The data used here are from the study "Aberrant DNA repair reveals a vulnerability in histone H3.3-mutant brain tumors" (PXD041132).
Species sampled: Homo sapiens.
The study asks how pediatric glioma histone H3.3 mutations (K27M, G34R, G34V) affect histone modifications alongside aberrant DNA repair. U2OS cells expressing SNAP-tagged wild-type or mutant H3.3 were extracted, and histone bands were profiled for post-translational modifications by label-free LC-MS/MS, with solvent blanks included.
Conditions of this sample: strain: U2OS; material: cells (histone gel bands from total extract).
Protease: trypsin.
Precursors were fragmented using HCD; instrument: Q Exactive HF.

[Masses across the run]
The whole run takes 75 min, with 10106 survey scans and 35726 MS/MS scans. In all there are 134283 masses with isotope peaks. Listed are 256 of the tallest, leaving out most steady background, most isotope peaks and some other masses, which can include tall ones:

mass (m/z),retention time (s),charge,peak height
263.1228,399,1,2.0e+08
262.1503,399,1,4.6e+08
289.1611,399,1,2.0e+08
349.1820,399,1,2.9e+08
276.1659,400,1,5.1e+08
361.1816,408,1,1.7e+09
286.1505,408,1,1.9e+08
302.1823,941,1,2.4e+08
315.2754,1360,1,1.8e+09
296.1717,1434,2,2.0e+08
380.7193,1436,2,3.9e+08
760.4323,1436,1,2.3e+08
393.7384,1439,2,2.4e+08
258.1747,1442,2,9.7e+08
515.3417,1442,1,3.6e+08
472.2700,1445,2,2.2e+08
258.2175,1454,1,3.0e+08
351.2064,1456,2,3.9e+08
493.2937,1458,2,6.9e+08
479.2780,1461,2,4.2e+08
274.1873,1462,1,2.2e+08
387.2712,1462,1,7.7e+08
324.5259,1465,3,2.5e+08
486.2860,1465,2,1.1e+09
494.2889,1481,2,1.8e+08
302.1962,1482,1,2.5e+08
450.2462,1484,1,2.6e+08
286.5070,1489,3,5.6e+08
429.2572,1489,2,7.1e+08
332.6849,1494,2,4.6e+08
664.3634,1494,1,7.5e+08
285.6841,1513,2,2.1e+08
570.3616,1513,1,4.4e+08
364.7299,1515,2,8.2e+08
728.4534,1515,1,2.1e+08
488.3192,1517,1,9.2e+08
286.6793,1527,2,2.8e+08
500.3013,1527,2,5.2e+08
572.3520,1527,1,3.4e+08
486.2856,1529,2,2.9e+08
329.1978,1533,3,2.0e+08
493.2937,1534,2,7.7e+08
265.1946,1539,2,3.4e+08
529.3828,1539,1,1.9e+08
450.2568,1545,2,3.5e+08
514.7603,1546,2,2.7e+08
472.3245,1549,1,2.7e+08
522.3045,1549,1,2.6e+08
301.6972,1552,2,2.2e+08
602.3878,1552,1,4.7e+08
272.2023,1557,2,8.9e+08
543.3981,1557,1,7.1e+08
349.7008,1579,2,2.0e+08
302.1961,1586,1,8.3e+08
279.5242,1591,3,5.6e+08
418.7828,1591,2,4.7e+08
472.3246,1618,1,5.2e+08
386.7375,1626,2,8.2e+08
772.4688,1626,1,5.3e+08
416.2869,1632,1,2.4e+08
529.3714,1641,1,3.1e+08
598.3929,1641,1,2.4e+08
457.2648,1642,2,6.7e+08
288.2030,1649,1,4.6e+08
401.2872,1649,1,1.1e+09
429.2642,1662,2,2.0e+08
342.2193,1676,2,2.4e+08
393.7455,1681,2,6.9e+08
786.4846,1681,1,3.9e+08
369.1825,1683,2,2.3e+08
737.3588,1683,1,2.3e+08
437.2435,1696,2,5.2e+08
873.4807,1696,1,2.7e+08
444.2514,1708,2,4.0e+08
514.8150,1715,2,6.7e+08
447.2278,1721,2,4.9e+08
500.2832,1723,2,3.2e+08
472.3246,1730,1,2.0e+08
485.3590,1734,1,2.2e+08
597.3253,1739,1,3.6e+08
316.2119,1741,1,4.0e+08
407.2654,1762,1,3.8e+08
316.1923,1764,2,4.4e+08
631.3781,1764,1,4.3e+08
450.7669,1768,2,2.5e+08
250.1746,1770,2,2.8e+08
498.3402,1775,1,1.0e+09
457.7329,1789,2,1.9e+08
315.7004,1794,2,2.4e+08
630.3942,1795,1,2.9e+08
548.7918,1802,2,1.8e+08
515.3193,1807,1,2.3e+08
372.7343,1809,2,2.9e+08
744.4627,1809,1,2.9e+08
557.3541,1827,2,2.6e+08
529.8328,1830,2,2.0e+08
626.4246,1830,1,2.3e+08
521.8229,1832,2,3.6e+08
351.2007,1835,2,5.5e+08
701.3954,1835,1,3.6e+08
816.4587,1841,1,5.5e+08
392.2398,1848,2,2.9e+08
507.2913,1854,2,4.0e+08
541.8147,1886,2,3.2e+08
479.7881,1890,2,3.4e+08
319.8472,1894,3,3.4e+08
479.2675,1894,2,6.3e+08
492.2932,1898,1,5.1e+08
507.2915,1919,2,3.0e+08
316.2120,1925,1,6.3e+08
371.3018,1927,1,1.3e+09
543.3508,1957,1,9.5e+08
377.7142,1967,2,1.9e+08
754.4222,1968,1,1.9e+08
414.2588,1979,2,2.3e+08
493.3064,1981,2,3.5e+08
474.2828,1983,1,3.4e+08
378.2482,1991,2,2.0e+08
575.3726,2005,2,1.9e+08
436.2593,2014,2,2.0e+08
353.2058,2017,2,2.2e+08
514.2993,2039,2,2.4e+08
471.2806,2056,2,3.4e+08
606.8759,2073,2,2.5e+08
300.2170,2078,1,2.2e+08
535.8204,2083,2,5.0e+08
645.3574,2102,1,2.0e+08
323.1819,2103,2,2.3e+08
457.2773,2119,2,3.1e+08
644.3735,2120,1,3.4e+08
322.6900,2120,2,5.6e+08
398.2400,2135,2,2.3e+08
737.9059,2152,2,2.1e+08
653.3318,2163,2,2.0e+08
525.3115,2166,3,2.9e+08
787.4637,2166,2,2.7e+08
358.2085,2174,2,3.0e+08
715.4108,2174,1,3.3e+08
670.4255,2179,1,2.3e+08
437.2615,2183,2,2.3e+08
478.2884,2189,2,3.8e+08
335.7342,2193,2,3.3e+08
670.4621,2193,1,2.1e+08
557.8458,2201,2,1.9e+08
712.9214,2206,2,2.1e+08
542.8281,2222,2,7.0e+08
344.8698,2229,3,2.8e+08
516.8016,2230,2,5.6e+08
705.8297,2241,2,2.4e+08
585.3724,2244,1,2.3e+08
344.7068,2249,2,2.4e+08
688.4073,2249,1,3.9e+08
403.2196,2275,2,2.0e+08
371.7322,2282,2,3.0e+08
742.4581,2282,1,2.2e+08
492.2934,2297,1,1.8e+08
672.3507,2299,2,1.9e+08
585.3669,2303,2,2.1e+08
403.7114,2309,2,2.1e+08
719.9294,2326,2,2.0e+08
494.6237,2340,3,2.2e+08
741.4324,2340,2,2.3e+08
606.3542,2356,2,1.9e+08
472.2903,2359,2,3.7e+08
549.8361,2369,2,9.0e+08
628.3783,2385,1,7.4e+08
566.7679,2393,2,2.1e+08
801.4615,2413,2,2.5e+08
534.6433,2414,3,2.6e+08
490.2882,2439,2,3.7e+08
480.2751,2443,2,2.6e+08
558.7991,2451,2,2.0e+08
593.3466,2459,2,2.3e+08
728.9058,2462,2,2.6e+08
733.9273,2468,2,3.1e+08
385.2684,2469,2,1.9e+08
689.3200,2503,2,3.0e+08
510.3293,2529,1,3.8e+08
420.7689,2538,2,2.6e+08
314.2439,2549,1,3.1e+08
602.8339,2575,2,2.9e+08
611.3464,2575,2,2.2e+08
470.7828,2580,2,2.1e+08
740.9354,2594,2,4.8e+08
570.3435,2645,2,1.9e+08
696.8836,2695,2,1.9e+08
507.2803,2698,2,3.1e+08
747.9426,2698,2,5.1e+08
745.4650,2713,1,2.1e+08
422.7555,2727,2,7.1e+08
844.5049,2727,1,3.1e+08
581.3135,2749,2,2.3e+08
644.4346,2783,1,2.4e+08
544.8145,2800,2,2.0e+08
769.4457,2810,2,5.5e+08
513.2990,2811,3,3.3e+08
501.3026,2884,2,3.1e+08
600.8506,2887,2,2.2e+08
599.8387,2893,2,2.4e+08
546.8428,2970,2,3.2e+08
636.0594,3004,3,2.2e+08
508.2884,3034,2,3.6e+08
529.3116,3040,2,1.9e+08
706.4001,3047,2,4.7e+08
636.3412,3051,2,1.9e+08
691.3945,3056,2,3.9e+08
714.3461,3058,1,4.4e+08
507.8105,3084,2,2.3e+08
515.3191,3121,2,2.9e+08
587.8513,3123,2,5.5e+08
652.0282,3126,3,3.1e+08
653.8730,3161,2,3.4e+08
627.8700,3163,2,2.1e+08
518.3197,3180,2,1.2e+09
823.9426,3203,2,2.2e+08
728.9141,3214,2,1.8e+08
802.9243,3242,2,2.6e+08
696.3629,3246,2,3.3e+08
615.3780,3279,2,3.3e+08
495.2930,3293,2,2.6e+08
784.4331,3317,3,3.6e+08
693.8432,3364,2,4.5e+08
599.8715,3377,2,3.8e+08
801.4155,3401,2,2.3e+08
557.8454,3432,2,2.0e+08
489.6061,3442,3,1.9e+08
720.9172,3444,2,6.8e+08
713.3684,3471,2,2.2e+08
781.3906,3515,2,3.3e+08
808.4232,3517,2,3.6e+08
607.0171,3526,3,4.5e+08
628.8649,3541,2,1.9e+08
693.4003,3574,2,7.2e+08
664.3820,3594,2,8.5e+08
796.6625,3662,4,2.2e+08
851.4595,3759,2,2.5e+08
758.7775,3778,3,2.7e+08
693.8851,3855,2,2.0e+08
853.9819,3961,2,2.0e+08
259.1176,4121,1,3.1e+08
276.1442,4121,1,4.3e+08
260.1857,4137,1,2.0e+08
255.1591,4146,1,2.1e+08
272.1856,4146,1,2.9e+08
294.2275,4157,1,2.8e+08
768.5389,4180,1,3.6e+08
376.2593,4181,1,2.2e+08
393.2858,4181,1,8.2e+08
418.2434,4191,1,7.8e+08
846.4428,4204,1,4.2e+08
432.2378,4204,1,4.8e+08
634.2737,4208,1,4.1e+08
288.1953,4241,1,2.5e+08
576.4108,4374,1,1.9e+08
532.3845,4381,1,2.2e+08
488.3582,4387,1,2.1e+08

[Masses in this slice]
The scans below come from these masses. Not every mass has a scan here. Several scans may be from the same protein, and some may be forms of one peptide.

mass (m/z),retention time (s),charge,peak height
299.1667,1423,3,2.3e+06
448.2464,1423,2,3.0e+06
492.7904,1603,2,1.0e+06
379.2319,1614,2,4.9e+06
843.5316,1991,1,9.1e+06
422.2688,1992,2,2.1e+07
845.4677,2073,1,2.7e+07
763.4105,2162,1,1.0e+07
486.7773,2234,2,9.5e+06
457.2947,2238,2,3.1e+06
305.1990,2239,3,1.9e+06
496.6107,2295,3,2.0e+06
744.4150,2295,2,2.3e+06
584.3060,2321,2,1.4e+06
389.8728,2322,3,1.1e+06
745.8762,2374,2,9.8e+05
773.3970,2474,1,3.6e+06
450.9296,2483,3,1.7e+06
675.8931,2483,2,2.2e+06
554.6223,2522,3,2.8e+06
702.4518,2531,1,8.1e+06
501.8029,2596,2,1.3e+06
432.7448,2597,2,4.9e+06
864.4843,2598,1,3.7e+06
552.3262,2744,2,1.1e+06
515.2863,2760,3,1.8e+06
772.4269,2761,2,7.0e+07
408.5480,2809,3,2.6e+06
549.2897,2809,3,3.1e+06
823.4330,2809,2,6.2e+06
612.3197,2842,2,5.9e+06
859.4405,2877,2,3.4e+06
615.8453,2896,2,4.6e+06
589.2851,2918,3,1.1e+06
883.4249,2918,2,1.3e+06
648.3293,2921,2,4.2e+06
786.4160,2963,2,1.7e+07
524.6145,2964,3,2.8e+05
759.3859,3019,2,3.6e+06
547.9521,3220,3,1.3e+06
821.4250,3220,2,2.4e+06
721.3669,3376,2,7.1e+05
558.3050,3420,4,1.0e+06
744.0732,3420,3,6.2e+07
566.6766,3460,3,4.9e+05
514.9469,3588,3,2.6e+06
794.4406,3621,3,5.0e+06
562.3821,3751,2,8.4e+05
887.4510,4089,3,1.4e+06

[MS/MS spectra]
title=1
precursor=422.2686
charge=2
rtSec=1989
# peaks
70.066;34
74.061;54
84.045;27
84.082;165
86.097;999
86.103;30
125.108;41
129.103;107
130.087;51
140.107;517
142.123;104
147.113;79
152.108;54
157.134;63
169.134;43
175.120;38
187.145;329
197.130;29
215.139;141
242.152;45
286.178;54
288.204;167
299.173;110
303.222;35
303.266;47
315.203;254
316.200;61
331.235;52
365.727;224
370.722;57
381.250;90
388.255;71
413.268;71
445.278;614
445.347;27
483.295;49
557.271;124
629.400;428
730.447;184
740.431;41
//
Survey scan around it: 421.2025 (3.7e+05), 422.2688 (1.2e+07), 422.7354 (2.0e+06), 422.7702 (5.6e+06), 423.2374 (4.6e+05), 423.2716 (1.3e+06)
Annotation: 74.061 is T immonium, 84.082 is K-NH3 immonium, 86.097 is L/I immonium, 129.103 is y1-H2O, 130.087 is y1-NH3, 147.113 is y1, 187.145 is a2, 197.130 is b2-H2O, 215.139 is b2, 242.152 is internal-K(+56.03)G, 286.178 is internal-TK(+56.03), 299.173 is internal-K(+56.03)GG, 315.203 is y5(2+), 331.235 is y2, 365.727 is y6(2+), 381.250 is b3-H2O, 388.255 is y3, 413.268 is precursor-H2O(2+), 445.278 is y4, 483.295 is internal-K(+56.03)GGK(+56.03), 629.400 is y5, 730.447 is y6
Interpretation: LTK(+56.03)GGK(+56.03)K
Probability: 90%
Not ruled out: -

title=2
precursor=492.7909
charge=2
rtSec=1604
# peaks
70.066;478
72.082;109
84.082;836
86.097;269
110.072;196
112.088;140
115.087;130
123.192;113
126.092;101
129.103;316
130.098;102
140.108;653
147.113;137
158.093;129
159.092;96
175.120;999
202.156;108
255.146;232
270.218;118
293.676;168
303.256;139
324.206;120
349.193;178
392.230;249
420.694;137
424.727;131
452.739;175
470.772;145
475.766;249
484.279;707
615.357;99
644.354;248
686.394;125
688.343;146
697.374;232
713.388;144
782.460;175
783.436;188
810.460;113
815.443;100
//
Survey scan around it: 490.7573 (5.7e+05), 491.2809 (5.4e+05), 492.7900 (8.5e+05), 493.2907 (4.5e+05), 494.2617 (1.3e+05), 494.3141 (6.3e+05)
Annotation: 86.097 is L/I immonium, 112.088 is R-NH3 immonium, 158.093 is y1-NH3, 175.120 is y1, 324.206 is b2-NH3, 349.193 is b5(2+), 484.279 is precursor-NH3(2+), 644.354 is y5, 697.374 is b5, 783.436 is y6-NH3, 810.460 is b6
Interpretation: K(+56.03)RNNQIR
Probability: 80%
Not ruled out: (+56.03)-KRNNQIR (confidence 5%)

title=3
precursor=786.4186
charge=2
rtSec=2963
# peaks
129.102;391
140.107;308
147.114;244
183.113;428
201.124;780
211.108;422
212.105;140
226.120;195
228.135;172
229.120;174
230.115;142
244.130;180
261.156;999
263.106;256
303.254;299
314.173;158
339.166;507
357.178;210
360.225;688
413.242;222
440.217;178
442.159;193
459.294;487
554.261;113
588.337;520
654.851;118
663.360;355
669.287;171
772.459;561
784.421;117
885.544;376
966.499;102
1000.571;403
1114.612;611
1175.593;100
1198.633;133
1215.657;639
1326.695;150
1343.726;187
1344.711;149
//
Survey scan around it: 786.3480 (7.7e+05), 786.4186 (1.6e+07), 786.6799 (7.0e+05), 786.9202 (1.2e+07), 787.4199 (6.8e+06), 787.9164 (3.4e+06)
Annotation: 129.102 is y1-H2O, 147.114 is y1, 201.124 is a2, 211.108 is b2-H2O, 212.105 is internal-QT-H2O, 228.135 is internal-VQ, 229.120 is b2, 230.115 is internal-QT, 244.130 is y2-NH3, 261.156 is y2, 314.173 is internal-K(+56.03)E, 339.166 is b3-H2O, 357.178 is b3, 360.225 is y3, 413.242 is internal-DLK(+56.03), 440.217 is b4-H2O, 459.294 is y4, 554.261 is b5-H2O, 588.337 is y5, 663.360 is y11-H2O(2+), 669.287 is b6-H2O, 772.459 is y6, 885.544 is y7, 966.499 is b8-H2O, 1000.571 is y8, 1114.612 is y9, 1198.633 is y10-NH3, 1215.657 is y10, 1326.695 is y11-NH3, 1343.726 is y11
Interpretation: EVQTNDLK(+56.03)EVVNK
Probability: 90%
Not ruled out: -

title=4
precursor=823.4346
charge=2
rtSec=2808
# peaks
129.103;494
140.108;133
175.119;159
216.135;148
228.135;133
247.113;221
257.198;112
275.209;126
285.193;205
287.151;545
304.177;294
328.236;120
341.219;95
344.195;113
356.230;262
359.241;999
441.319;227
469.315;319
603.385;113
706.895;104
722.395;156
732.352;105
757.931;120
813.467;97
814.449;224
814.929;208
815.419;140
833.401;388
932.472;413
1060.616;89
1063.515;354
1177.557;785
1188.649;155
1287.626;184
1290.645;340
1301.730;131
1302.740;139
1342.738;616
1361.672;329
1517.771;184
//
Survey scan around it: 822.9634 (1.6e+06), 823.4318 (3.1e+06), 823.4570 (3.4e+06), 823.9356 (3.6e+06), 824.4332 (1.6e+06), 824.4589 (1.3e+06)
Annotation: 175.119 is y1, 228.135 is internal-IN, 257.198 is a3, 285.193 is b3, 328.236 is a4, 341.219 is internal-GVAI, 356.230 is b4, 359.241 is y2, 441.319 is a5, 469.315 is b5, 732.352 is y5, 813.467 is b8, 814.929 is precursor-NH3(2+), 833.401 is y6, 932.472 is y7, 1063.515 is y8, 1177.557 is y9, 1287.626 is b12, 1290.645 is y10, 1361.672 is y11, 1517.771 is y13
Interpretation: KGVAINMVTEEDK(+56.03)R
Probability: 90%
Not ruled out: -

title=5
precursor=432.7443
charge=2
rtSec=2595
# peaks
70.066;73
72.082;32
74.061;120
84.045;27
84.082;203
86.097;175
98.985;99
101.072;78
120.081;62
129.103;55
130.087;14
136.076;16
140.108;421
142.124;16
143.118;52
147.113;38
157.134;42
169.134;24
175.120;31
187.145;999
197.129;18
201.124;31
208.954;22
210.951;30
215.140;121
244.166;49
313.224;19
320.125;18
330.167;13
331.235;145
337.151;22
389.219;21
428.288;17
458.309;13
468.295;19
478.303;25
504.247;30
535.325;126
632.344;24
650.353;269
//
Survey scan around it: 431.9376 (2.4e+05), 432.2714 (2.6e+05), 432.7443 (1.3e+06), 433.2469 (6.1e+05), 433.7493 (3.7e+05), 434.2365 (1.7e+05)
Annotation: 74.061 is a1, 84.082 is K-NH3 immonium, 86.097 is L/I immonium, 120.081 is F immonium, 129.103 is y1-H2O, 130.087 is y1-NH3, 147.113 is y1, 187.145 is a2, 197.129 is b2-H2O, 215.140 is b2, 313.224 is y2-H2O, 320.125 is internal-DGF, 330.167 is b3, 331.235 is y2, 389.219 is internal-GFK(+56.03), 478.303 is y3, 504.247 is internal-DGFK(+56.03), 535.325 is y4, 632.344 is y5-H2O, 650.353 is y5
Interpretation: TLDGFK(+56.03)K
Probability: 90%
Not ruled out: -

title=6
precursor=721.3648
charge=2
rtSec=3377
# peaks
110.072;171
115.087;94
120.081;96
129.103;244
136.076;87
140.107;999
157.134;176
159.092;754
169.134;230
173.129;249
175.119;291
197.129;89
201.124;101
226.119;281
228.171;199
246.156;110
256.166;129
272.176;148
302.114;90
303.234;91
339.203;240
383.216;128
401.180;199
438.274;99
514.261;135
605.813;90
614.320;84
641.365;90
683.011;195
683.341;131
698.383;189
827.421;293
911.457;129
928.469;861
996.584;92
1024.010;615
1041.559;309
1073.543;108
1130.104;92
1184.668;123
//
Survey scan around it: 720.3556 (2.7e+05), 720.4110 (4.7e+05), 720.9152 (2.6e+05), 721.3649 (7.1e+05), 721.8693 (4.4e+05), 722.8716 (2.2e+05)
Annotation: 110.072 is H immonium, 159.092 is W immonium, 175.119 is y1, 246.156 is y2, 302.114 is internal-DW, 383.216 is y3, 401.180 is b3, 514.261 is b4, 605.813 is y9-NH3(2+), 614.320 is y9(2+), 698.383 is y5, 827.421 is y6, 911.457 is b7-NH3, 928.469 is b7, 1041.559 is y8
Interpretation: VDWLTEK(+56.03)MHAR
Probability: 90%
Not ruled out: -

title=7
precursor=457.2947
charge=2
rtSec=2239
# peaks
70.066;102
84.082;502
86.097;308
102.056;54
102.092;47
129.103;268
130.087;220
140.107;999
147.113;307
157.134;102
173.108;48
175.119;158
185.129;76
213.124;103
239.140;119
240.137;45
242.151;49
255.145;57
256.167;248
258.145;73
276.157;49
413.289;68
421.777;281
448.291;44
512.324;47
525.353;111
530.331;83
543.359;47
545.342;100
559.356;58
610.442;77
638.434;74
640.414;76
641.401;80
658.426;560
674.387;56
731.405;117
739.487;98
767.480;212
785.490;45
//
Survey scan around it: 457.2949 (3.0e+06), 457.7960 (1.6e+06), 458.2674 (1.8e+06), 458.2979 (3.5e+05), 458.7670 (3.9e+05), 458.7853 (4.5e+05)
Annotation: 84.082 is K-NH3 immonium, 86.097 is L/I immonium, 102.056 is E immonium, 129.103 is y1-H2O, 130.087 is y1-NH3, 147.113 is y1, 239.140 is b2-NH3, 256.167 is b2, 258.145 is y2-H2O, 276.157 is y2, 421.777 is y6(2+), 448.291 is precursor-H2O(2+), 512.324 is internal-LRIE, 525.353 is b4, 545.342 is y4, 610.442 is a5, 638.434 is b5, 640.414 is y5-H2O, 641.401 is y5-NH3, 658.426 is y5, 739.487 is a6, 767.480 is b6
Interpretation: AK(+56.03)LRIEK
Probability: 90%
Not ruled out: -

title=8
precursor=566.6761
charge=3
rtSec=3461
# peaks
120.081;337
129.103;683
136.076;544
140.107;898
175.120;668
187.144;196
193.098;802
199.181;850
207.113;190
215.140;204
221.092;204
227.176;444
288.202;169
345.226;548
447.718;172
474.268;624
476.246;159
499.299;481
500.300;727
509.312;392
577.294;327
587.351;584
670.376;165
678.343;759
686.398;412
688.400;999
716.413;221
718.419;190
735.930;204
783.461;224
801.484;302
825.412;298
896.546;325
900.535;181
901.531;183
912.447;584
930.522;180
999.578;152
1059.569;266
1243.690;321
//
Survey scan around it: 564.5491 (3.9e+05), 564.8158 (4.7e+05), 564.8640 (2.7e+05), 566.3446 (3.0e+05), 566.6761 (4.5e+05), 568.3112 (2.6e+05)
Annotation: 175.120 is y1, 187.144 is internal-LT-CO, 199.181 is a2, 215.140 is internal-LT, 227.176 is b2, 288.202 is y2, 345.226 is y3, 474.268 is y4, 587.351 is y5, 686.398 is y11(2+), 688.400 is y6, 735.930 is y12(2+), 801.484 is y7, 896.546 is b7, 930.522 is y8, 1059.569 is y9, 1243.690 is y10
Interpretation: ILVKK(+56.03)EELTLEGIR picked at isotope +1
Probability: 70%
Not ruled out: ILVK(+56.03)KEELTLEGIR picked at isotope +1 (confidence 20%)

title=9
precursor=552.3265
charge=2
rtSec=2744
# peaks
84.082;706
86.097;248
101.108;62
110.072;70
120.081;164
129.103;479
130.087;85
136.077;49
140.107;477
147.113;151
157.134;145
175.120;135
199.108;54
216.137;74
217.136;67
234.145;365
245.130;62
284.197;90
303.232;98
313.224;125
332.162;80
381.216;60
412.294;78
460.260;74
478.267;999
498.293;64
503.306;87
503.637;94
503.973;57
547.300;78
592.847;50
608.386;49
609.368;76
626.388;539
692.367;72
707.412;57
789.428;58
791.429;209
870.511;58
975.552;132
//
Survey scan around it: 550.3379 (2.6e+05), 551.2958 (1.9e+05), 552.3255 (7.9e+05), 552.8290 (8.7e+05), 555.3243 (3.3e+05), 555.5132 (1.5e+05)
Annotation: 84.082 is K-NH3 immonium, 101.108 is a1, 120.081 is F immonium, 129.103 is y1-H2O, 130.087 is y1-NH3, 147.113 is y1, 216.137 is y2-H2O, 217.136 is internal-PF-CO, 234.145 is y2, 245.130 is internal-PF, 284.197 is internal-K(+56.03)V, 313.224 is b2, 332.162 is internal-PFS, 381.216 is y3, 412.294 is b3, 460.260 is y4-H2O, 478.267 is y4, 498.293 is internal-K(+56.03)VVD, 609.368 is b5-NH3, 626.388 is b5, 692.367 is y6, 791.429 is y7, 870.511 is b7, 975.552 is y8
Interpretation: KK(+56.03)VVDPFSK
Probability: 90%
Not ruled out: -

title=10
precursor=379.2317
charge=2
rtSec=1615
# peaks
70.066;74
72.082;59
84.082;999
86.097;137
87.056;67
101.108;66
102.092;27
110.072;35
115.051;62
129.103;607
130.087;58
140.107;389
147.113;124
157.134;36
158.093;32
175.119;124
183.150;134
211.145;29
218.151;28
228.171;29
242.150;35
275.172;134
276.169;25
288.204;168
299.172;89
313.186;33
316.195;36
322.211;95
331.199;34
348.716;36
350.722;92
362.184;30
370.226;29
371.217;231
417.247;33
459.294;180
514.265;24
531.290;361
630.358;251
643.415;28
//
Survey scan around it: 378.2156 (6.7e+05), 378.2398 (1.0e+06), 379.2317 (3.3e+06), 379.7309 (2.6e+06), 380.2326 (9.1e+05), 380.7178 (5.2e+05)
Annotation: 84.082 is K-NH3 immonium, 87.056 is a2, 101.108 is K immonium, 115.051 is b2, 129.103 is y1-H2O, 130.087 is y1-NH3, 147.113 is y1, 218.151 is y2, 242.150 is b4(2+), 275.172 is y3, 299.172 is b3, 313.186 is internal-K(+56.03)GA, 322.211 is y5(2+), 350.722 is y6(2+), 370.226 is precursor-H2O(2+), 459.294 is y4, 643.415 is y5
Interpretation: GGK(+56.03)K(+56.03)GAK
Probability: 90%
Not ruled out: -

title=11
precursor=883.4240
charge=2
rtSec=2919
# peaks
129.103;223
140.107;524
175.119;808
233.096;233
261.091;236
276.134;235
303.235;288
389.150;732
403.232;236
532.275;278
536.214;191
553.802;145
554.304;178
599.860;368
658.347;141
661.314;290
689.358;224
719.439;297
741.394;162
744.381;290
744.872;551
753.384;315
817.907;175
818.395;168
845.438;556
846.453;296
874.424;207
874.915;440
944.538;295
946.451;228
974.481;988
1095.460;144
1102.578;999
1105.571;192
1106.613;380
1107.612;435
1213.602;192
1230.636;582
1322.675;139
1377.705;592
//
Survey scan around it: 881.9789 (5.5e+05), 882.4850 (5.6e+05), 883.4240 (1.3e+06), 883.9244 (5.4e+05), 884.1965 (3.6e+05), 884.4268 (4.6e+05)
Annotation: 175.119 is y1, 233.096 is a2, 261.091 is b2, 276.134 is internal-QF, 389.150 is b3, 403.232 is y3, 532.275 is y4, 536.214 is b4, 661.314 is y5, 689.358 is y10(2+), 744.381 is y11-H2O(2+), 744.872 is y11-NH3(2+), 753.384 is y11(2+), 817.907 is y12(2+), 845.438 is y6, 874.424 is precursor-H2O(2+), 874.915 is precursor-NH3(2+), 974.481 is y7, 1102.578 is y8, 1213.602 is y9-NH3, 1230.636 is y9, 1377.705 is y10
Interpretation: MEQFQKEK(+56.03)EELDR
Probability: 90%
Not ruled out: -

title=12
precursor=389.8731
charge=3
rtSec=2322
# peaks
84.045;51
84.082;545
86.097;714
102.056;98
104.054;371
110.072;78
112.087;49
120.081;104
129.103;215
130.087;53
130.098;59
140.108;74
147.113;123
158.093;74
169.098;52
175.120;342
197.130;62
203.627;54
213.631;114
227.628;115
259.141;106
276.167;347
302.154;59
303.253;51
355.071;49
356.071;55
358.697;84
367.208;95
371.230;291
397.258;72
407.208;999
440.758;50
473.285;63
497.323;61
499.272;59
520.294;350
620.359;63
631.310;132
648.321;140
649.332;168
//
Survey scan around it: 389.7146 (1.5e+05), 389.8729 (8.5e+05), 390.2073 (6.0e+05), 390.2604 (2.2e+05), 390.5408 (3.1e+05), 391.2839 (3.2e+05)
Annotation: 84.045 is E-H2O immonium, 84.082 is K-NH3 immonium, 86.097 is L/I immonium, 102.056 is E immonium, 104.054 is M immonium, 112.087 is R-NH3 immonium, 129.103 is b2(2+), 158.093 is y1-NH3, 175.120 is y1, 259.141 is y2-NH3, 276.167 is y2, 407.208 is y3, 520.294 is y4, 648.321 is b5, 649.332 is y5
Interpretation: KKMMEIMTR
Probability: 99%
Not ruled out: -

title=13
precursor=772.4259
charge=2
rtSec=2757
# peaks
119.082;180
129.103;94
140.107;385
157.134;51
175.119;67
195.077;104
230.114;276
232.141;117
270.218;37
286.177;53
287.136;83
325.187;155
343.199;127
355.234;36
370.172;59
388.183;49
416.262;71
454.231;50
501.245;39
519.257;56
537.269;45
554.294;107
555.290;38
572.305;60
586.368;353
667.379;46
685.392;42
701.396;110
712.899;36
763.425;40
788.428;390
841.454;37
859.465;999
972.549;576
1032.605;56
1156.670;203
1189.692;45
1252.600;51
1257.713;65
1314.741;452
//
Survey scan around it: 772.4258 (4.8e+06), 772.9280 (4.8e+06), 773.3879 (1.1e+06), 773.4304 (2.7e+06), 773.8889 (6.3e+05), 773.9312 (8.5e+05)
Annotation: 175.119 is y1, 230.114 is b2, 232.141 is y2, 286.177 is internal-TK(+56.03), 287.136 is b3, 325.187 is internal-GTK(+56.03)-H2O, 343.199 is internal-GTK(+56.03), 355.234 is internal-GLK(+56.03), 370.172 is b4-H2O, 388.183 is b4, 416.262 is y3, 554.294 is b5-H2O, 572.305 is b5, 586.368 is y5, 667.379 is b6-H2O, 685.392 is b6, 701.396 is y6, 712.899 is y13-H2O(2+), 763.425 is precursor-H2O(2+), 788.428 is y7, 841.454 is y8-H2O, 859.465 is y8, 972.549 is y9, 1156.670 is y10, 1257.713 is y11, 1314.741 is y12
Interpretation: TQGTK(+56.03)IASDGLK(+56.03)GR
Probability: 90%
Not ruled out: -

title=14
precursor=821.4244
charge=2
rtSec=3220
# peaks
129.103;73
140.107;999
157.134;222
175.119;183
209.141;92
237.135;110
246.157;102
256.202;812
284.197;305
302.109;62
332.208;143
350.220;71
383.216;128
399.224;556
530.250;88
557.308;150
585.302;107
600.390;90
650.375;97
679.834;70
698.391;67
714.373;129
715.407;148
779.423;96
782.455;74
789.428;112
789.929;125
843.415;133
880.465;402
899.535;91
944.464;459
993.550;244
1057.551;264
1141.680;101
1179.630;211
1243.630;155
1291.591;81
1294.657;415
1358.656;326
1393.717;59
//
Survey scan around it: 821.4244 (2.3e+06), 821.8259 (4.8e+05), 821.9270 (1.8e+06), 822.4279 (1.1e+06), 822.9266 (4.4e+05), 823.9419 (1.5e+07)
Relative to scan 6, the neutral mass is about 200.12 Da heavier. Shared peaks include that scan's y1, y2 and y3.
Annotation: 157.134 is a1, 175.119 is y1, 246.157 is y2, 256.202 is a2, 284.197 is b2, 383.216 is y3, 399.224 is b3, 530.250 is y4, 557.308 is a4, 585.302 is b4, 650.375 is y5-CH4SO, 679.834 is y10(2+), 698.391 is b5, 714.373 is y5, 779.423 is y6-CH4SO, 789.428 is precursor-CH4SO(2+), 789.929 is precursor-CH4SO(2+) iso1, 843.415 is y6, 880.465 is y7-CH4SO, 944.464 is y7, 993.550 is y8-CH4SO, 1057.551 is y8, 1179.630 is y9-CH4SO, 1243.630 is y9, 1294.657 is y10-CH4SO, 1358.656 is y10, 1393.717 is y11-CH4SO
Interpretation: K(+56.03)VDWLTEK(+56.03)M(+15.99)HAR
Probability: 85%
Not ruled out: -

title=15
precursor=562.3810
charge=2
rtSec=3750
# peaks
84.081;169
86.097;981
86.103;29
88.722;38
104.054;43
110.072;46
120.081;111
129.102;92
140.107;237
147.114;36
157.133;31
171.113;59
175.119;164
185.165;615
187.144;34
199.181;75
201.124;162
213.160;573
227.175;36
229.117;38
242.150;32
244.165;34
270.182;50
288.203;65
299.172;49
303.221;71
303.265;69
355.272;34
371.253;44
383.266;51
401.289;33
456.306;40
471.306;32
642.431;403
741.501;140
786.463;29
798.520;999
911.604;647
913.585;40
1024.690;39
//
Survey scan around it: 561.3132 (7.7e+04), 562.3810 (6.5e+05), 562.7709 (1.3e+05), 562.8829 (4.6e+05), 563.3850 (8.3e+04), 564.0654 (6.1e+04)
Annotation: 86.097 is L/I immonium, 171.113 is internal-IG, 175.119 is y1, 185.165 is a2, 199.181 is internal-LI-CO, 213.160 is b2, 227.175 is internal-LI, 242.150 is internal-GK(+56.03), 270.182 is internal-IGV, 288.203 is y2, 355.272 is a4, 371.253 is y6(2+), 383.266 is b4, 401.289 is y3, 456.306 is y8(2+), 642.431 is y5, 741.501 is y6, 798.520 is y7, 911.604 is y8, 1024.690 is y9
Interpretation: VLIGVGK(+56.03)LLR
Probability: 90%
Not ruled out: -

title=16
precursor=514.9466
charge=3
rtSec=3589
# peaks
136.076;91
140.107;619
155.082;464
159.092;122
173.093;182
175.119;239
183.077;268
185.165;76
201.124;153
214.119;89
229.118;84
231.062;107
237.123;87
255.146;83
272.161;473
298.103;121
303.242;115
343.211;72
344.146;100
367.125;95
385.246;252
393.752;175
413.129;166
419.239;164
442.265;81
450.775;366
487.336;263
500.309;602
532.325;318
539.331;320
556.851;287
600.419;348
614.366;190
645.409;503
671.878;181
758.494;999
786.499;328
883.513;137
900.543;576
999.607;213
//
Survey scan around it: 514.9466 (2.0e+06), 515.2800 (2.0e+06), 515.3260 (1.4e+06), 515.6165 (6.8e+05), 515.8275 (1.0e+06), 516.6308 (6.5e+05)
Annotation: 159.092 is W immonium, 173.093 is a2, 175.119 is y1, 183.077 is b2-H2O, 201.124 is internal-DI-CO, 214.119 is internal-VN, 229.118 is internal-DI, 231.062 is internal-DD, 298.103 is b3-H2O, 344.146 is internal-DDI, 393.752 is y5(2+), 413.129 is b4-H2O, 442.265 is y6-NH3(2+), 450.775 is y6(2+), 487.336 is y3, 500.309 is y7(2+), 556.851 is y8(2+), 600.419 is y4, 614.366 is y9(2+), 671.878 is y10(2+), 786.499 is y5, 883.513 is y6-NH3, 900.543 is y6, 999.607 is y7
Interpretation: EADDIVNWLK(+56.03)KR
Probability: 45%
Not ruled out: EADDIVNWLKK(+56.03)R (confidence 40%)

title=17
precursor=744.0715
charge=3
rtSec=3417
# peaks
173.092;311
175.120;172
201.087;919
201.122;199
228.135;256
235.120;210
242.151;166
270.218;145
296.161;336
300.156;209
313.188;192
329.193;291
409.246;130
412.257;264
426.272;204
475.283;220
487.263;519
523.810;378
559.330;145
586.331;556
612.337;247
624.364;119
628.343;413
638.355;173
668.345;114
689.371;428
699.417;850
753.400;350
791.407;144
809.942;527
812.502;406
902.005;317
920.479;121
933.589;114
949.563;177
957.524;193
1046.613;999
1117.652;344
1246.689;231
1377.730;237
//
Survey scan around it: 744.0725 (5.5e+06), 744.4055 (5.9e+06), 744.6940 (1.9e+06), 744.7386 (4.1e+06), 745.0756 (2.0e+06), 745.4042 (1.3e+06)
Annotation: 173.092 is a2, 175.120 is y1, 201.087 is b2, 228.135 is internal-VQ, 235.120 is internal-PH, 242.151 is internal-LQ, 300.156 is b3, 313.188 is internal-QK(+56.03), 329.193 is y3, 412.257 is internal-VQK(+56.03), 426.272 is internal-QK(+56.03)L, 475.283 is y9(2+), 487.263 is y5, 523.810 is y10(2+), 559.330 is y11(2+), 586.331 is y6, 612.337 is b5, 689.371 is y13(2+), 699.417 is y7, 753.400 is y14(2+), 809.942 is y15(2+), 812.502 is y8, 902.005 is y16(2+), 949.563 is y9, 957.524 is y17-NH3(2+), 1046.613 is y10, 1117.652 is y11, 1246.689 is y12, 1377.730 is y13
Interpretation: AEVQK(+56.03)LQMEAPHIIVGTPGR
Probability: 90%
Not ruled out: -

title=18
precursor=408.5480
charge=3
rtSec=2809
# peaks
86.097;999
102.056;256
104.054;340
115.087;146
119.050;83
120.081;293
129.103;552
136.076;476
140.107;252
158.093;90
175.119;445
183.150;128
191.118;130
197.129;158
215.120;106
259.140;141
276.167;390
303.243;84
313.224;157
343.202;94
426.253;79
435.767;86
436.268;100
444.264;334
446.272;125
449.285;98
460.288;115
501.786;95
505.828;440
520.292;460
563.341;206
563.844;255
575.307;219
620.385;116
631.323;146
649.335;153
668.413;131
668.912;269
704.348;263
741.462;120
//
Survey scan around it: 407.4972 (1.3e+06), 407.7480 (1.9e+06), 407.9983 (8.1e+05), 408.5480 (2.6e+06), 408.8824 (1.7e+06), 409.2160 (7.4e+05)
Relative to scan 12, the neutral mass is about 56.02 Da heavier. The peaks in common include that scan's y1, y2, y4 and y5. Shifted by that mass: that scan's b5 to 704.348.
Annotation: 86.097 is L/I immonium, 102.056 is E immonium, 104.054 is M immonium, 158.093 is y1-NH3, 175.119 is y1, 259.140 is y2-NH3, 276.167 is y2, 313.224 is b2, 426.253 is b3-H2O, 444.264 is b3, 520.292 is y4, 575.307 is b4, 631.323 is y5-H2O, 649.335 is y5, 704.348 is b5
Interpretation: KK(+56.03)MMEIMTR
Probability: 75%
Not ruled out: K(+56.03)KMMEIMTR (confidence 15%)

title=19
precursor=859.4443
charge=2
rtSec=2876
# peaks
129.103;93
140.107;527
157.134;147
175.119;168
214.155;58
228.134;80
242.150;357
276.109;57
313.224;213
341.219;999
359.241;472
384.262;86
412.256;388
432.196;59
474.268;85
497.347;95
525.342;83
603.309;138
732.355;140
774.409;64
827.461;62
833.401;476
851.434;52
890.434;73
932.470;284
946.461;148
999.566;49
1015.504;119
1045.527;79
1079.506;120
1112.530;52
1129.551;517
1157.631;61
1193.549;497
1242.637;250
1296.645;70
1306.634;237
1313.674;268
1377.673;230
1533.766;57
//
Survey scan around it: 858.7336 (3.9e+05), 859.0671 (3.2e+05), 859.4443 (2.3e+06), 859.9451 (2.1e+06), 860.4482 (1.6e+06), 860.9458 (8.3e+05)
Compared with scan 4, this peptide measures about 72.02 Da heavier. Recurring here: scan 4's y1, y2, y5, y6 and y7.
Annotation: 157.134 is a1, 175.119 is y1, 214.155 is a2, 228.134 is internal-IN, 242.150 is b2, 313.224 is a3, 341.219 is b3, 359.241 is y2, 384.262 is a4, 412.256 is b4, 474.268 is y3, 497.347 is a5, 525.342 is b5, 603.309 is y4, 732.355 is y5, 833.401 is y6, 932.470 is y7, 1015.504 is y8-CH4SO, 1079.506 is y8, 1129.551 is y9-CH4SO, 1193.549 is y9, 1242.637 is y10-CH4SO, 1306.634 is y10, 1313.674 is y11-CH4SO, 1377.673 is y11, 1533.766 is y13
Interpretation: K(+56.03)GVAINM(+15.99)VTEEDK(+56.03)R
Probability: 85%
Not ruled out: -

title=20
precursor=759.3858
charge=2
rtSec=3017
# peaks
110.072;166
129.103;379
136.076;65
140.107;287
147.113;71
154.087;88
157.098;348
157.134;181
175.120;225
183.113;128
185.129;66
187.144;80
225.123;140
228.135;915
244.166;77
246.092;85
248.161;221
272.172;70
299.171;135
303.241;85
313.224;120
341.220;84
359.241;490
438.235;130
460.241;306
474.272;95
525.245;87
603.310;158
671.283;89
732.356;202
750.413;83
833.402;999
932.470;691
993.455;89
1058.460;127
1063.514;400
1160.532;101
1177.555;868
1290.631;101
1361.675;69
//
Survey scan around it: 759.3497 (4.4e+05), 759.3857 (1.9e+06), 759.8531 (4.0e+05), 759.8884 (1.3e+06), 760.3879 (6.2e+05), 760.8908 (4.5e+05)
Compared with scan 4, this peptide measures about 128.10 Da lighter. The peaks in common include that scan's y2, y5, y6, y7, y8, y9, y10 and y11. Moved by the same mass: that scan's b3 to 157.098 (b2 here), b4 to 228.135 (b3 here), b5 to 341.220 (b4 here).
Annotation: 129.103 is a2, 157.098 is b2, 157.134 is internal-AI-CO, 175.120 is y1, 185.129 is internal-AI, 228.135 is b3, 246.092 is internal-NM, 299.171 is internal-AIN, 313.224 is a4, 341.220 is b4, 359.241 is y2, 438.235 is b5-NH3, 474.272 is y3, 603.310 is y4, 732.356 is y5, 833.402 is y6, 932.470 is y7, 1063.514 is y8, 1160.532 is y9-NH3, 1177.555 is y9, 1290.631 is y10, 1361.675 is y11
Interpretation: GVAINMVTEEDK(+56.03)R
Probability: 90%
Not ruled out: -

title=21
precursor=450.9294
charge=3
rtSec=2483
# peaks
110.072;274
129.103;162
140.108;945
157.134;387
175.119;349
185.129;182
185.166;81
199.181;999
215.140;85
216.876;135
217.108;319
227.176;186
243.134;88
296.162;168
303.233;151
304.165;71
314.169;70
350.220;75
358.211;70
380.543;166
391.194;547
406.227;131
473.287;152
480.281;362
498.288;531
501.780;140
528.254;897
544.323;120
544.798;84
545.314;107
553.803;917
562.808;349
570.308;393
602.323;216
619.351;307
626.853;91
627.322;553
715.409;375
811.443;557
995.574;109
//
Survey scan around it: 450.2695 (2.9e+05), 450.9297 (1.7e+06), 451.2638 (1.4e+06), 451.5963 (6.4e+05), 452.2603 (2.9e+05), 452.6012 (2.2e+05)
Annotation: 110.072 is H immonium, 175.119 is y1, 199.181 is a2, 215.140 is internal-IE-CO, 227.176 is b2, 243.134 is internal-IE, 304.165 is y2, 314.169 is y5(2+), 391.194 is y3, 406.227 is y6(2+), 498.288 is y7(2+), 528.254 is y4, 553.803 is y8-H2O(2+), 562.808 is y8(2+), 619.351 is y9(2+), 627.322 is y5, 811.443 is y6, 995.574 is y7
Interpretation: LIEK(+56.03)K(+56.03)VHSER
Probability: 90%
Not ruled out: -

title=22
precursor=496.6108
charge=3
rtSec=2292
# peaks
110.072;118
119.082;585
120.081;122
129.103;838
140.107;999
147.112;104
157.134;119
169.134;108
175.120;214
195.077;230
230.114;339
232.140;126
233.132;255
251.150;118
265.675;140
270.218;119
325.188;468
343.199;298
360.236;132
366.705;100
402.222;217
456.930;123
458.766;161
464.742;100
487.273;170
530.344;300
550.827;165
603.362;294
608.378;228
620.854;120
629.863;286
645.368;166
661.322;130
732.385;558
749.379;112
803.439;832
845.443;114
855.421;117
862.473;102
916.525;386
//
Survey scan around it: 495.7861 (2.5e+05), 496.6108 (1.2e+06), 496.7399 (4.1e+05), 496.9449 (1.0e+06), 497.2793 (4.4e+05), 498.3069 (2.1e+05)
Relative to scan 13, the neutral mass is about 56.03 Da lighter. Shared peaks include that scan's b2, y1 and y2. Moved by the same mass: scan 13's y3 to 360.236, y5 to 530.344, y6 to 645.368, y8 to 803.439, y9 to 916.525.
Annotation: 175.120 is y1, 230.114 is b2, 232.140 is y2, 265.675 is y5(2+), 343.199 is b6(2+), 360.236 is y3, 366.705 is y7(2+), 402.222 is y8(2+), 458.766 is y9(2+), 530.344 is y5, 550.827 is y10(2+), 620.854 is y12-H2O(2+), 629.863 is y12(2+), 645.368 is y6, 803.439 is y8, 916.525 is y9
Interpretation: TQGTK(+56.03)IASDGLKGR
Probability: 90%
Not ruled out: -

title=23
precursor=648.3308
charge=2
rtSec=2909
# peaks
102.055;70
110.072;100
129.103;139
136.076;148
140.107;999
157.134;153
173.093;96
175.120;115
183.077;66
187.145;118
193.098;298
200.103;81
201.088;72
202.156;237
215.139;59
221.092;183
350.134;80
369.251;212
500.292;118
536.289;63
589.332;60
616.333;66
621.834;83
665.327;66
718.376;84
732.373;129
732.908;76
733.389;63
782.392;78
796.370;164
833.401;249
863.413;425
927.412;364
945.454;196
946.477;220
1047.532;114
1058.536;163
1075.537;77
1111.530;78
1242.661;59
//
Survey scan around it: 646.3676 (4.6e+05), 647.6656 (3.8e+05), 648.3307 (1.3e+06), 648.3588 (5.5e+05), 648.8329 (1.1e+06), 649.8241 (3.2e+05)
Annotation: 102.055 is E immonium, 157.134 is a1, 175.120 is y1, 369.251 is b2, 500.292 is b3, 536.289 is y4, 616.333 is precursor-CH4SO(2+), 665.327 is y5, 732.373 is y6-CH4SO, 796.370 is y6, 863.413 is y7-CH4SO, 927.412 is y7, 1047.532 is y8-CH4SO, 1111.530 is y8
Interpretation: K(+56.03)K(+56.03)MMEIM(+15.99)TR
Probability: 85%
Not ruled out: -

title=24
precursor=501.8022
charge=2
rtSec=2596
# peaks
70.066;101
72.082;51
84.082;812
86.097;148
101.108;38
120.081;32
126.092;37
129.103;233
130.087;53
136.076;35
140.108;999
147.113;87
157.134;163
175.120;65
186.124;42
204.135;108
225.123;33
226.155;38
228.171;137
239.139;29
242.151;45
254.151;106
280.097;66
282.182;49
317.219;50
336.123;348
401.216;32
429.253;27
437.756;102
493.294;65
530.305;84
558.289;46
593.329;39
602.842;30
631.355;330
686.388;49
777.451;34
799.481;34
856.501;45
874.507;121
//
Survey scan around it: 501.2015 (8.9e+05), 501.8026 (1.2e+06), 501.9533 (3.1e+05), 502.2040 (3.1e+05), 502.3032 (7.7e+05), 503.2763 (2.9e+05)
Annotation: 70.066 is P immonium, 84.082 is K-NH3 immonium, 86.097 is L/I immonium, 101.108 is a1, 120.081 is F immonium, 129.103 is y1-H2O, 130.087 is y1-NH3, 147.113 is y1, 186.124 is y2-H2O, 204.135 is y2, 226.155 is b2, 317.219 is y3, 429.253 is internal-PK(+56.03)F, 437.756 is y7(2+), 493.294 is precursor-NH3(2+), 593.329 is y5, 686.388 is b5, 777.451 is y6, 799.481 is b6, 856.501 is b7, 874.507 is y7
Interpretation: KPK(+56.03)FELGK
Probability: 90%
Not ruled out: -

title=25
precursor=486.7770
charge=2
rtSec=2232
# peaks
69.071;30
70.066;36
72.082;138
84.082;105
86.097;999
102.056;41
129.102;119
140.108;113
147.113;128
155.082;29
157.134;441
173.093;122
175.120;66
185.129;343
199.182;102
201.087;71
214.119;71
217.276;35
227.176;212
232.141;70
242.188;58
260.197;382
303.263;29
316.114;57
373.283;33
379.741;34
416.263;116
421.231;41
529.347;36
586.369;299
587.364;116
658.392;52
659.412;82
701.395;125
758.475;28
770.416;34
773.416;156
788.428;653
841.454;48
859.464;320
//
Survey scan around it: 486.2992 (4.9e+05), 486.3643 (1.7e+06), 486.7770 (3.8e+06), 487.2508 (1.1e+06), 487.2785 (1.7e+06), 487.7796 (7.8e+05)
Compared with scan 13, the neutral mass is about 571.30 Da lighter. The peaks in common include that scan's y1, y2, y3, y5, y6, y7 and y8.
Annotation: 86.097 is L/I immonium, 157.134 is a2, 175.120 is y1, 185.129 is b2, 232.141 is y2, 416.263 is y3, 421.231 is y8-H2O(2+), 529.347 is y4, 586.369 is y5, 701.395 is y6, 770.416 is y7-H2O, 788.428 is y7, 841.454 is y8-H2O, 859.464 is y8
Interpretation: IASDGLK(+56.03)GR
Probability: 90%
Not ruled out: -

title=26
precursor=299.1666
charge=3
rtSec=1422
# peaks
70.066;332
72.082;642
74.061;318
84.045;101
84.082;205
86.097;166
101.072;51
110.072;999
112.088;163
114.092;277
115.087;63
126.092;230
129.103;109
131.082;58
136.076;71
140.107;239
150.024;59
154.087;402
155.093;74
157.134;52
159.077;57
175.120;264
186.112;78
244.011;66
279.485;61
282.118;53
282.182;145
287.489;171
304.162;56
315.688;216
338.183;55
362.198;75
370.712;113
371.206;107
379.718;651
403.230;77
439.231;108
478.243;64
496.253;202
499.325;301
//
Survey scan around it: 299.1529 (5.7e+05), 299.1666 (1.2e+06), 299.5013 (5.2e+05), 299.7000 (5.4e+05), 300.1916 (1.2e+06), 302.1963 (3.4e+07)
Annotation: 72.082 is V immonium, 84.045 is E-H2O immonium, 101.072 is Q immonium, 110.072 is H immonium, 112.088 is R-NH3 immonium, 175.120 is y1, 304.162 is y2, 315.688 is y5(2+), 370.712 is y6-H2O(2+), 371.206 is y6-NH3(2+), 379.718 is y6(2+), 403.230 is y3
Interpretation: HQARVER
Probability: 98%
Not ruled out: -

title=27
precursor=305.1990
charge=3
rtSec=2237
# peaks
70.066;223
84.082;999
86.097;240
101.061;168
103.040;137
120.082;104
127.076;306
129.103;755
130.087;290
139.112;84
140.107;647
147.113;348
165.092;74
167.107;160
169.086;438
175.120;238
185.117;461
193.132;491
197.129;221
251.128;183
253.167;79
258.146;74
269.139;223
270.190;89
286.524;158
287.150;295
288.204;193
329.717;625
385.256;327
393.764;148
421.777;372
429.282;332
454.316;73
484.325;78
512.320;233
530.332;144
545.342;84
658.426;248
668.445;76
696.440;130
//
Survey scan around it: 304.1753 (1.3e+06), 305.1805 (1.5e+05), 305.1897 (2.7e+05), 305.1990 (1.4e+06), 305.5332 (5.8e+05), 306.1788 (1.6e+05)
The same neutral mass as scan 7, in a different charge state and at about the same time. Recurring here: that scan's y1, y4, y5 and y6(2+).
Annotation: 84.082 is K-NH3 immonium, 86.097 is L/I immonium, 129.103 is y1-H2O, 130.087 is y1-NH3, 147.113 is y1, 258.146 is y2-H2O, 329.717 is y5(2+), 421.777 is y6(2+), 454.316 is internal-K(+56.03)LR, 512.320 is internal-LRIE, 545.342 is y4, 658.426 is y5
Interpretation: AK(+56.03)LRIEK
Probability: 90%
Not ruled out: -

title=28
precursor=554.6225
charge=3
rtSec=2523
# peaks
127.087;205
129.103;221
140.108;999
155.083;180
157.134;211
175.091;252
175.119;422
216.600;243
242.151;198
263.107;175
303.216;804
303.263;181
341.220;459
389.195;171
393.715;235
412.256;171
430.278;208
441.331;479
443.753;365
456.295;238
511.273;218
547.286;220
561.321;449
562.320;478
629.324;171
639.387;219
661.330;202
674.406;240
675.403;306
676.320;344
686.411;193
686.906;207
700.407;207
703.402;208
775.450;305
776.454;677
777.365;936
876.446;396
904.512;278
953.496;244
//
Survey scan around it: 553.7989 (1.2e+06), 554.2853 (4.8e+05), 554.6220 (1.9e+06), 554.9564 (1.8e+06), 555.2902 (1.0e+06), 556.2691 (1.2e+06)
Compared with scan 19, this peptide measures about 56.03 Da lighter. Shared peaks include scan 19's b2, b3, b4 and y1. Moved by the same mass: that scan's y2 to 303.216, y4 to 547.286, y5 to 676.320, y6 to 777.365, y7 to 876.446.
Annotation: 157.134 is a1, 175.119 is y1, 242.151 is b2, 303.216 is y2, 341.220 is b3, 389.195 is y6(2+), 393.715 is b7(2+), 412.256 is b4, 547.286 is y4, 629.324 is y11-CH4SO(2+), 639.387 is b6, 661.330 is y11(2+), 676.320 is y5, 777.365 is y6, 876.446 is y7
Interpretation: K(+56.03)GVAINM(+15.99)VTEEDKR
Probability: 50%
Not ruled out: (+56.03)-KGVAINM(+15.99)VTEEDKR (confidence 35%)

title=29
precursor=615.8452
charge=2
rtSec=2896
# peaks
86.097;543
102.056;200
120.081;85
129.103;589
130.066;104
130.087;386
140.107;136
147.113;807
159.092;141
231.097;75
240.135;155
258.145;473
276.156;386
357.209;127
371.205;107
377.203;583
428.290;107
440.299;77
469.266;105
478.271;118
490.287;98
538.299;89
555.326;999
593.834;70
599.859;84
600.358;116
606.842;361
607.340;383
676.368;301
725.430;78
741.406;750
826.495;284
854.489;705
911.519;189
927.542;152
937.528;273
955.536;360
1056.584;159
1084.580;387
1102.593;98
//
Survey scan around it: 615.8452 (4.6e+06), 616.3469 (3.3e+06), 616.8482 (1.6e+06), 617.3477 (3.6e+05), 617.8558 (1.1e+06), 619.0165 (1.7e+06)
Annotation: 86.097 is L/I immonium, 102.056 is E immonium, 129.103 is y1-H2O, 130.087 is y1-NH3, 147.113 is y1, 159.092 is W immonium, 231.097 is internal-TE, 258.145 is y2-H2O, 276.156 is y2, 371.205 is b5(2+), 377.203 is y3, 440.299 is b3, 469.266 is b7-H2O(2+), 478.271 is b7(2+), 490.287 is y4, 538.299 is b4-NH3, 555.326 is b4, 606.842 is precursor-H2O(2+), 607.340 is precursor-NH3(2+), 676.368 is y5, 741.406 is b5, 826.495 is a6, 854.489 is b6, 927.542 is a7, 937.528 is b7-H2O, 955.536 is b7, 1056.584 is a8, 1084.580 is b8
Interpretation: RK(+56.03)VDWLTEK
Probability: 90%
Not ruled out: -

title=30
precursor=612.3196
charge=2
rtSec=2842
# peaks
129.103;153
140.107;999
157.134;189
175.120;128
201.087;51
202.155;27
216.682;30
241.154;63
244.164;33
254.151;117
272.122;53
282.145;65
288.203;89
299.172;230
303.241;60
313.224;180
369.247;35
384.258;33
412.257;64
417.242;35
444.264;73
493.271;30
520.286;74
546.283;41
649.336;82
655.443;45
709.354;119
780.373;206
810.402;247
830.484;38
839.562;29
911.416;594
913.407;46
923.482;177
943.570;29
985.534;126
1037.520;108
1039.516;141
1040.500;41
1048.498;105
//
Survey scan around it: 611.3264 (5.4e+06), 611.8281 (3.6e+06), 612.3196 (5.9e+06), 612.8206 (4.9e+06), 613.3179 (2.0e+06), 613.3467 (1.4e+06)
Against scan 12, the neutral mass is about 56.03 Da heavier. Shared peaks include that scan's y1, y4 and y5.
Annotation: 157.134 is a1, 175.120 is y1, 313.224 is b2, 444.264 is b3, 520.286 is y4, 649.336 is y5, 780.373 is y6, 911.416 is y7, 1039.516 is y8
Interpretation: K(+56.03)KMMEIMTR
Probability: 75%
Not ruled out: KK(+56.03)MMEIMTR (confidence 10%)

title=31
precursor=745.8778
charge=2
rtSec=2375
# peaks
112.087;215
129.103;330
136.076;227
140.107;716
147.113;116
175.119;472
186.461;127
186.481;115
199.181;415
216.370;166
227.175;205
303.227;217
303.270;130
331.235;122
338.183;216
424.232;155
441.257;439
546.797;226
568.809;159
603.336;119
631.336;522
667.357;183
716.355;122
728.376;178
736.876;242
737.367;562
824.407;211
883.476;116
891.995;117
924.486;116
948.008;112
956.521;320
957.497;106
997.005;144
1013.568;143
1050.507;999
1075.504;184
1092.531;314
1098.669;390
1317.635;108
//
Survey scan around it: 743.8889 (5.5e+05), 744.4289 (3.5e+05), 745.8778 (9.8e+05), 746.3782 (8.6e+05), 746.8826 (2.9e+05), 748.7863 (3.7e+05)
Annotation: 112.087 is R-NH3 immonium, 136.076 is Y immonium, 175.119 is y1, 424.232 is b4-NH3, 441.257 is b4, 667.357 is b6, 736.876 is precursor-H2O(2+), 737.367 is precursor-NH3(2+), 824.407 is y6, 1050.507 is y8, 1075.504 is b9
Interpretation: LGNRPEMNYK(+56.03)GR
Probability: 40%
Not ruled out: -

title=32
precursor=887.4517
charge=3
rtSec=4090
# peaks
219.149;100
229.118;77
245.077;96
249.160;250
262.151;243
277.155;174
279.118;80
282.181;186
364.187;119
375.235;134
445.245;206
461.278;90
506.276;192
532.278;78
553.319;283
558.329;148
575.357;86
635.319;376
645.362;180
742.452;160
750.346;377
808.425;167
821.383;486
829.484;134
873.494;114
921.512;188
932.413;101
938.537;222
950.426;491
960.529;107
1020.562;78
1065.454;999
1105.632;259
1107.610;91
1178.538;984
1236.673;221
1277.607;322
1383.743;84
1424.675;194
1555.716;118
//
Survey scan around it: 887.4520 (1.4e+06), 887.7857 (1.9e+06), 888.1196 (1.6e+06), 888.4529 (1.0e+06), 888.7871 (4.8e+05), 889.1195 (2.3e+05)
Annotation: 229.118 is internal-LD, 245.077 is internal-DE, 249.160 is a2, 262.151 is y2, 277.155 is b2, 279.118 is internal-MF, 282.181 is internal-PK(+56.03), 364.187 is b3, 375.235 is y3, 445.245 is internal-PK(+56.03)Y, 461.278 is internal-K(+56.03)YI, 506.276 is y4, 532.278 is internal-SPK(+56.03)Y, 553.319 is b8(2+), 558.329 is internal-PK(+56.03)YI, 635.319 is y5, 645.362 is b5, 742.452 is internal-PK(+56.03)YIK(+56.03), 750.346 is y6, 808.425 is b6, 821.383 is y7, 873.494 is internal-PK(+56.03)YIK(+56.03)M, 921.512 is b7, 932.413 is y8-H2O, 950.426 is y8, 1065.454 is y9, 1105.632 is b8, 1178.538 is y10, 1236.673 is b9, 1277.607 is y11, 1383.743 is b10, 1424.675 is y12, 1555.716 is y13
Interpretation: YLSPK(+56.03)YIK(+56.03)MFVLDEADEMLSR
Probability: 85%
Not ruled out: -

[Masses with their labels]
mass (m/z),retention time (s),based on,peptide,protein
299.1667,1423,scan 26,HQARVER,CDC37
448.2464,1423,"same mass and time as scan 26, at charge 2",HQARVER,CDC37
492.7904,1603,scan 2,K(+56.03)RNNQIR (site uncertain),RPS3A
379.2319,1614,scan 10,GGK(+56.03)K(+56.03)GAK,RPS3A
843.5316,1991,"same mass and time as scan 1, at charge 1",LTK(+56.03)GGK(+56.03)K,RPS3A
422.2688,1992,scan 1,LTK(+56.03)GGK(+56.03)K,RPS3A
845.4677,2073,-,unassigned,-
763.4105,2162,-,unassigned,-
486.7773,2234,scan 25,IASDGLK(+56.03)GR,RPS3A
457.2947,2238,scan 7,AK(+56.03)LRIEK,CDC37
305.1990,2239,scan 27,AK(+56.03)LRIEK,CDC37
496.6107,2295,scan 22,TQGTK(+56.03)IASDGLKGR,RPS3A
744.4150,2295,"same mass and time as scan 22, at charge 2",TQGTK(+56.03)IASDGLKGR,RPS3A
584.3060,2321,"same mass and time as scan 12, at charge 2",KKMMEIMTR,RPS3A
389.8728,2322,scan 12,KKMMEIMTR,RPS3A
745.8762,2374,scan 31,LGNRPEMNYK(+56.03)GR (only a guess),"PHAX, if the peptide is right"
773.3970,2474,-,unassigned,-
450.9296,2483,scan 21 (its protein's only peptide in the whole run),LIEK(+56.03)K(+56.03)VHSER,VRK2 (rests on one peptide)
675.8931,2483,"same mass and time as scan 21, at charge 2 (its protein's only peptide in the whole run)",LIEK(+56.03)K(+56.03)VHSER,VRK2 (rests on one peptide)
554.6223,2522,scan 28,K(+56.03)GVAINM(+15.99)VTEEDKR (site uncertain),EIF4A1
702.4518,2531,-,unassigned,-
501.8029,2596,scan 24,KPK(+56.03)FELGK,RPS3A
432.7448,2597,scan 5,TLDGFK(+56.03)K,P4HB
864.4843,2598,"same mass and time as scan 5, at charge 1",TLDGFK(+56.03)K,P4HB
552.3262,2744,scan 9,KK(+56.03)VVDPFSK,RPS3A
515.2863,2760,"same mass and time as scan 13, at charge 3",TQGTK(+56.03)IASDGLK(+56.03)GR,RPS3A
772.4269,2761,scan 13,TQGTK(+56.03)IASDGLK(+56.03)GR,RPS3A
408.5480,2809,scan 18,KK(+56.03)MMEIMTR (site uncertain),RPS3A
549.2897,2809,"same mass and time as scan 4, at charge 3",KGVAINMVTEEDK(+56.03)R,EIF4A1
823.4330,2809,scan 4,KGVAINMVTEEDK(+56.03)R,EIF4A1
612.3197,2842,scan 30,K(+56.03)KMMEIMTR (site uncertain),RPS3A
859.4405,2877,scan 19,K(+56.03)GVAINM(+15.99)VTEEDK(+56.03)R,EIF4A1
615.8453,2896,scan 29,RK(+56.03)VDWLTEK,EIF4A1 (or a close relative)
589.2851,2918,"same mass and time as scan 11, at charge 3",MEQFQKEK(+56.03)EELDR,CDC37
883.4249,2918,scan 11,MEQFQKEK(+56.03)EELDR,CDC37
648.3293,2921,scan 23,K(+56.03)K(+56.03)MMEIM(+15.99)TR,RPS3A
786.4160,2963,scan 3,EVQTNDLK(+56.03)EVVNK,RPS3A
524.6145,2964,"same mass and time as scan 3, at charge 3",EVQTNDLK(+56.03)EVVNK,RPS3A
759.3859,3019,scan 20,GVAINMVTEEDK(+56.03)R,EIF4A1
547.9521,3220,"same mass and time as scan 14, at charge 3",K(+56.03)VDWLTEK(+56.03)M(+15.99)HAR,EIF4A1 (or a close relative)
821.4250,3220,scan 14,K(+56.03)VDWLTEK(+56.03)M(+15.99)HAR,EIF4A1 (or a close relative)
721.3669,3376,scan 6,VDWLTEK(+56.03)MHAR,EIF4A1 (or a close relative)
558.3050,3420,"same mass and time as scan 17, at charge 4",AEVQK(+56.03)LQMEAPHIIVGTPGR,EIF4A1
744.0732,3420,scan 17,AEVQK(+56.03)LQMEAPHIIVGTPGR,EIF4A1
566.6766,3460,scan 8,ILVKK(+56.03)EELTLEGIR picked at isotope +1 (site uncertain),EIF4A1
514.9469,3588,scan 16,EADDIVNWLK(+56.03)KR (site uncertain),P4HB
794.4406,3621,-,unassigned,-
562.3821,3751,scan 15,VLIGVGK(+56.03)LLR,SF3B3
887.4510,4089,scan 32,YLSPK(+56.03)YIK(+56.03)MFVLDEADEMLSR,EIF4A1

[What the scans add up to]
- Scans 1, 2, 3, 9, 10, 12, 13, 18, 22, 23, 24, 25 and 30: 9 peptides of Small ribosomal subunit protein eS1 (RPS3A, P61247). These scans cover residues 9-27, 52-65, 145-151, 166-187 and 220-227 of its 264 residues.
- Scans 4, 6, 8, 14, 17, 19, 20, 28, 29 and 32: 8 peptides of Eukaryotic initiation factor 4A-I (EIF4A1, P60842). These scans cover residues 142-161, 170-190, 234-247, 283-295 and 369-382 of its 406 residues. 3 of the peptides could also come from a close relative.
- Scans 5 and 16: 2 peptides of Protein disulfide-isomerase (P4HB, P07237). These scans cover residues 121-132 and 462-468 of its 508 residues.
- Scans 7, 11, 26 and 27: 3 peptides of Hsp90 co-chaperone Cdc37 (CDC37, Q16543). These scans cover residues 33-52 and 267-273 of its 378 residues.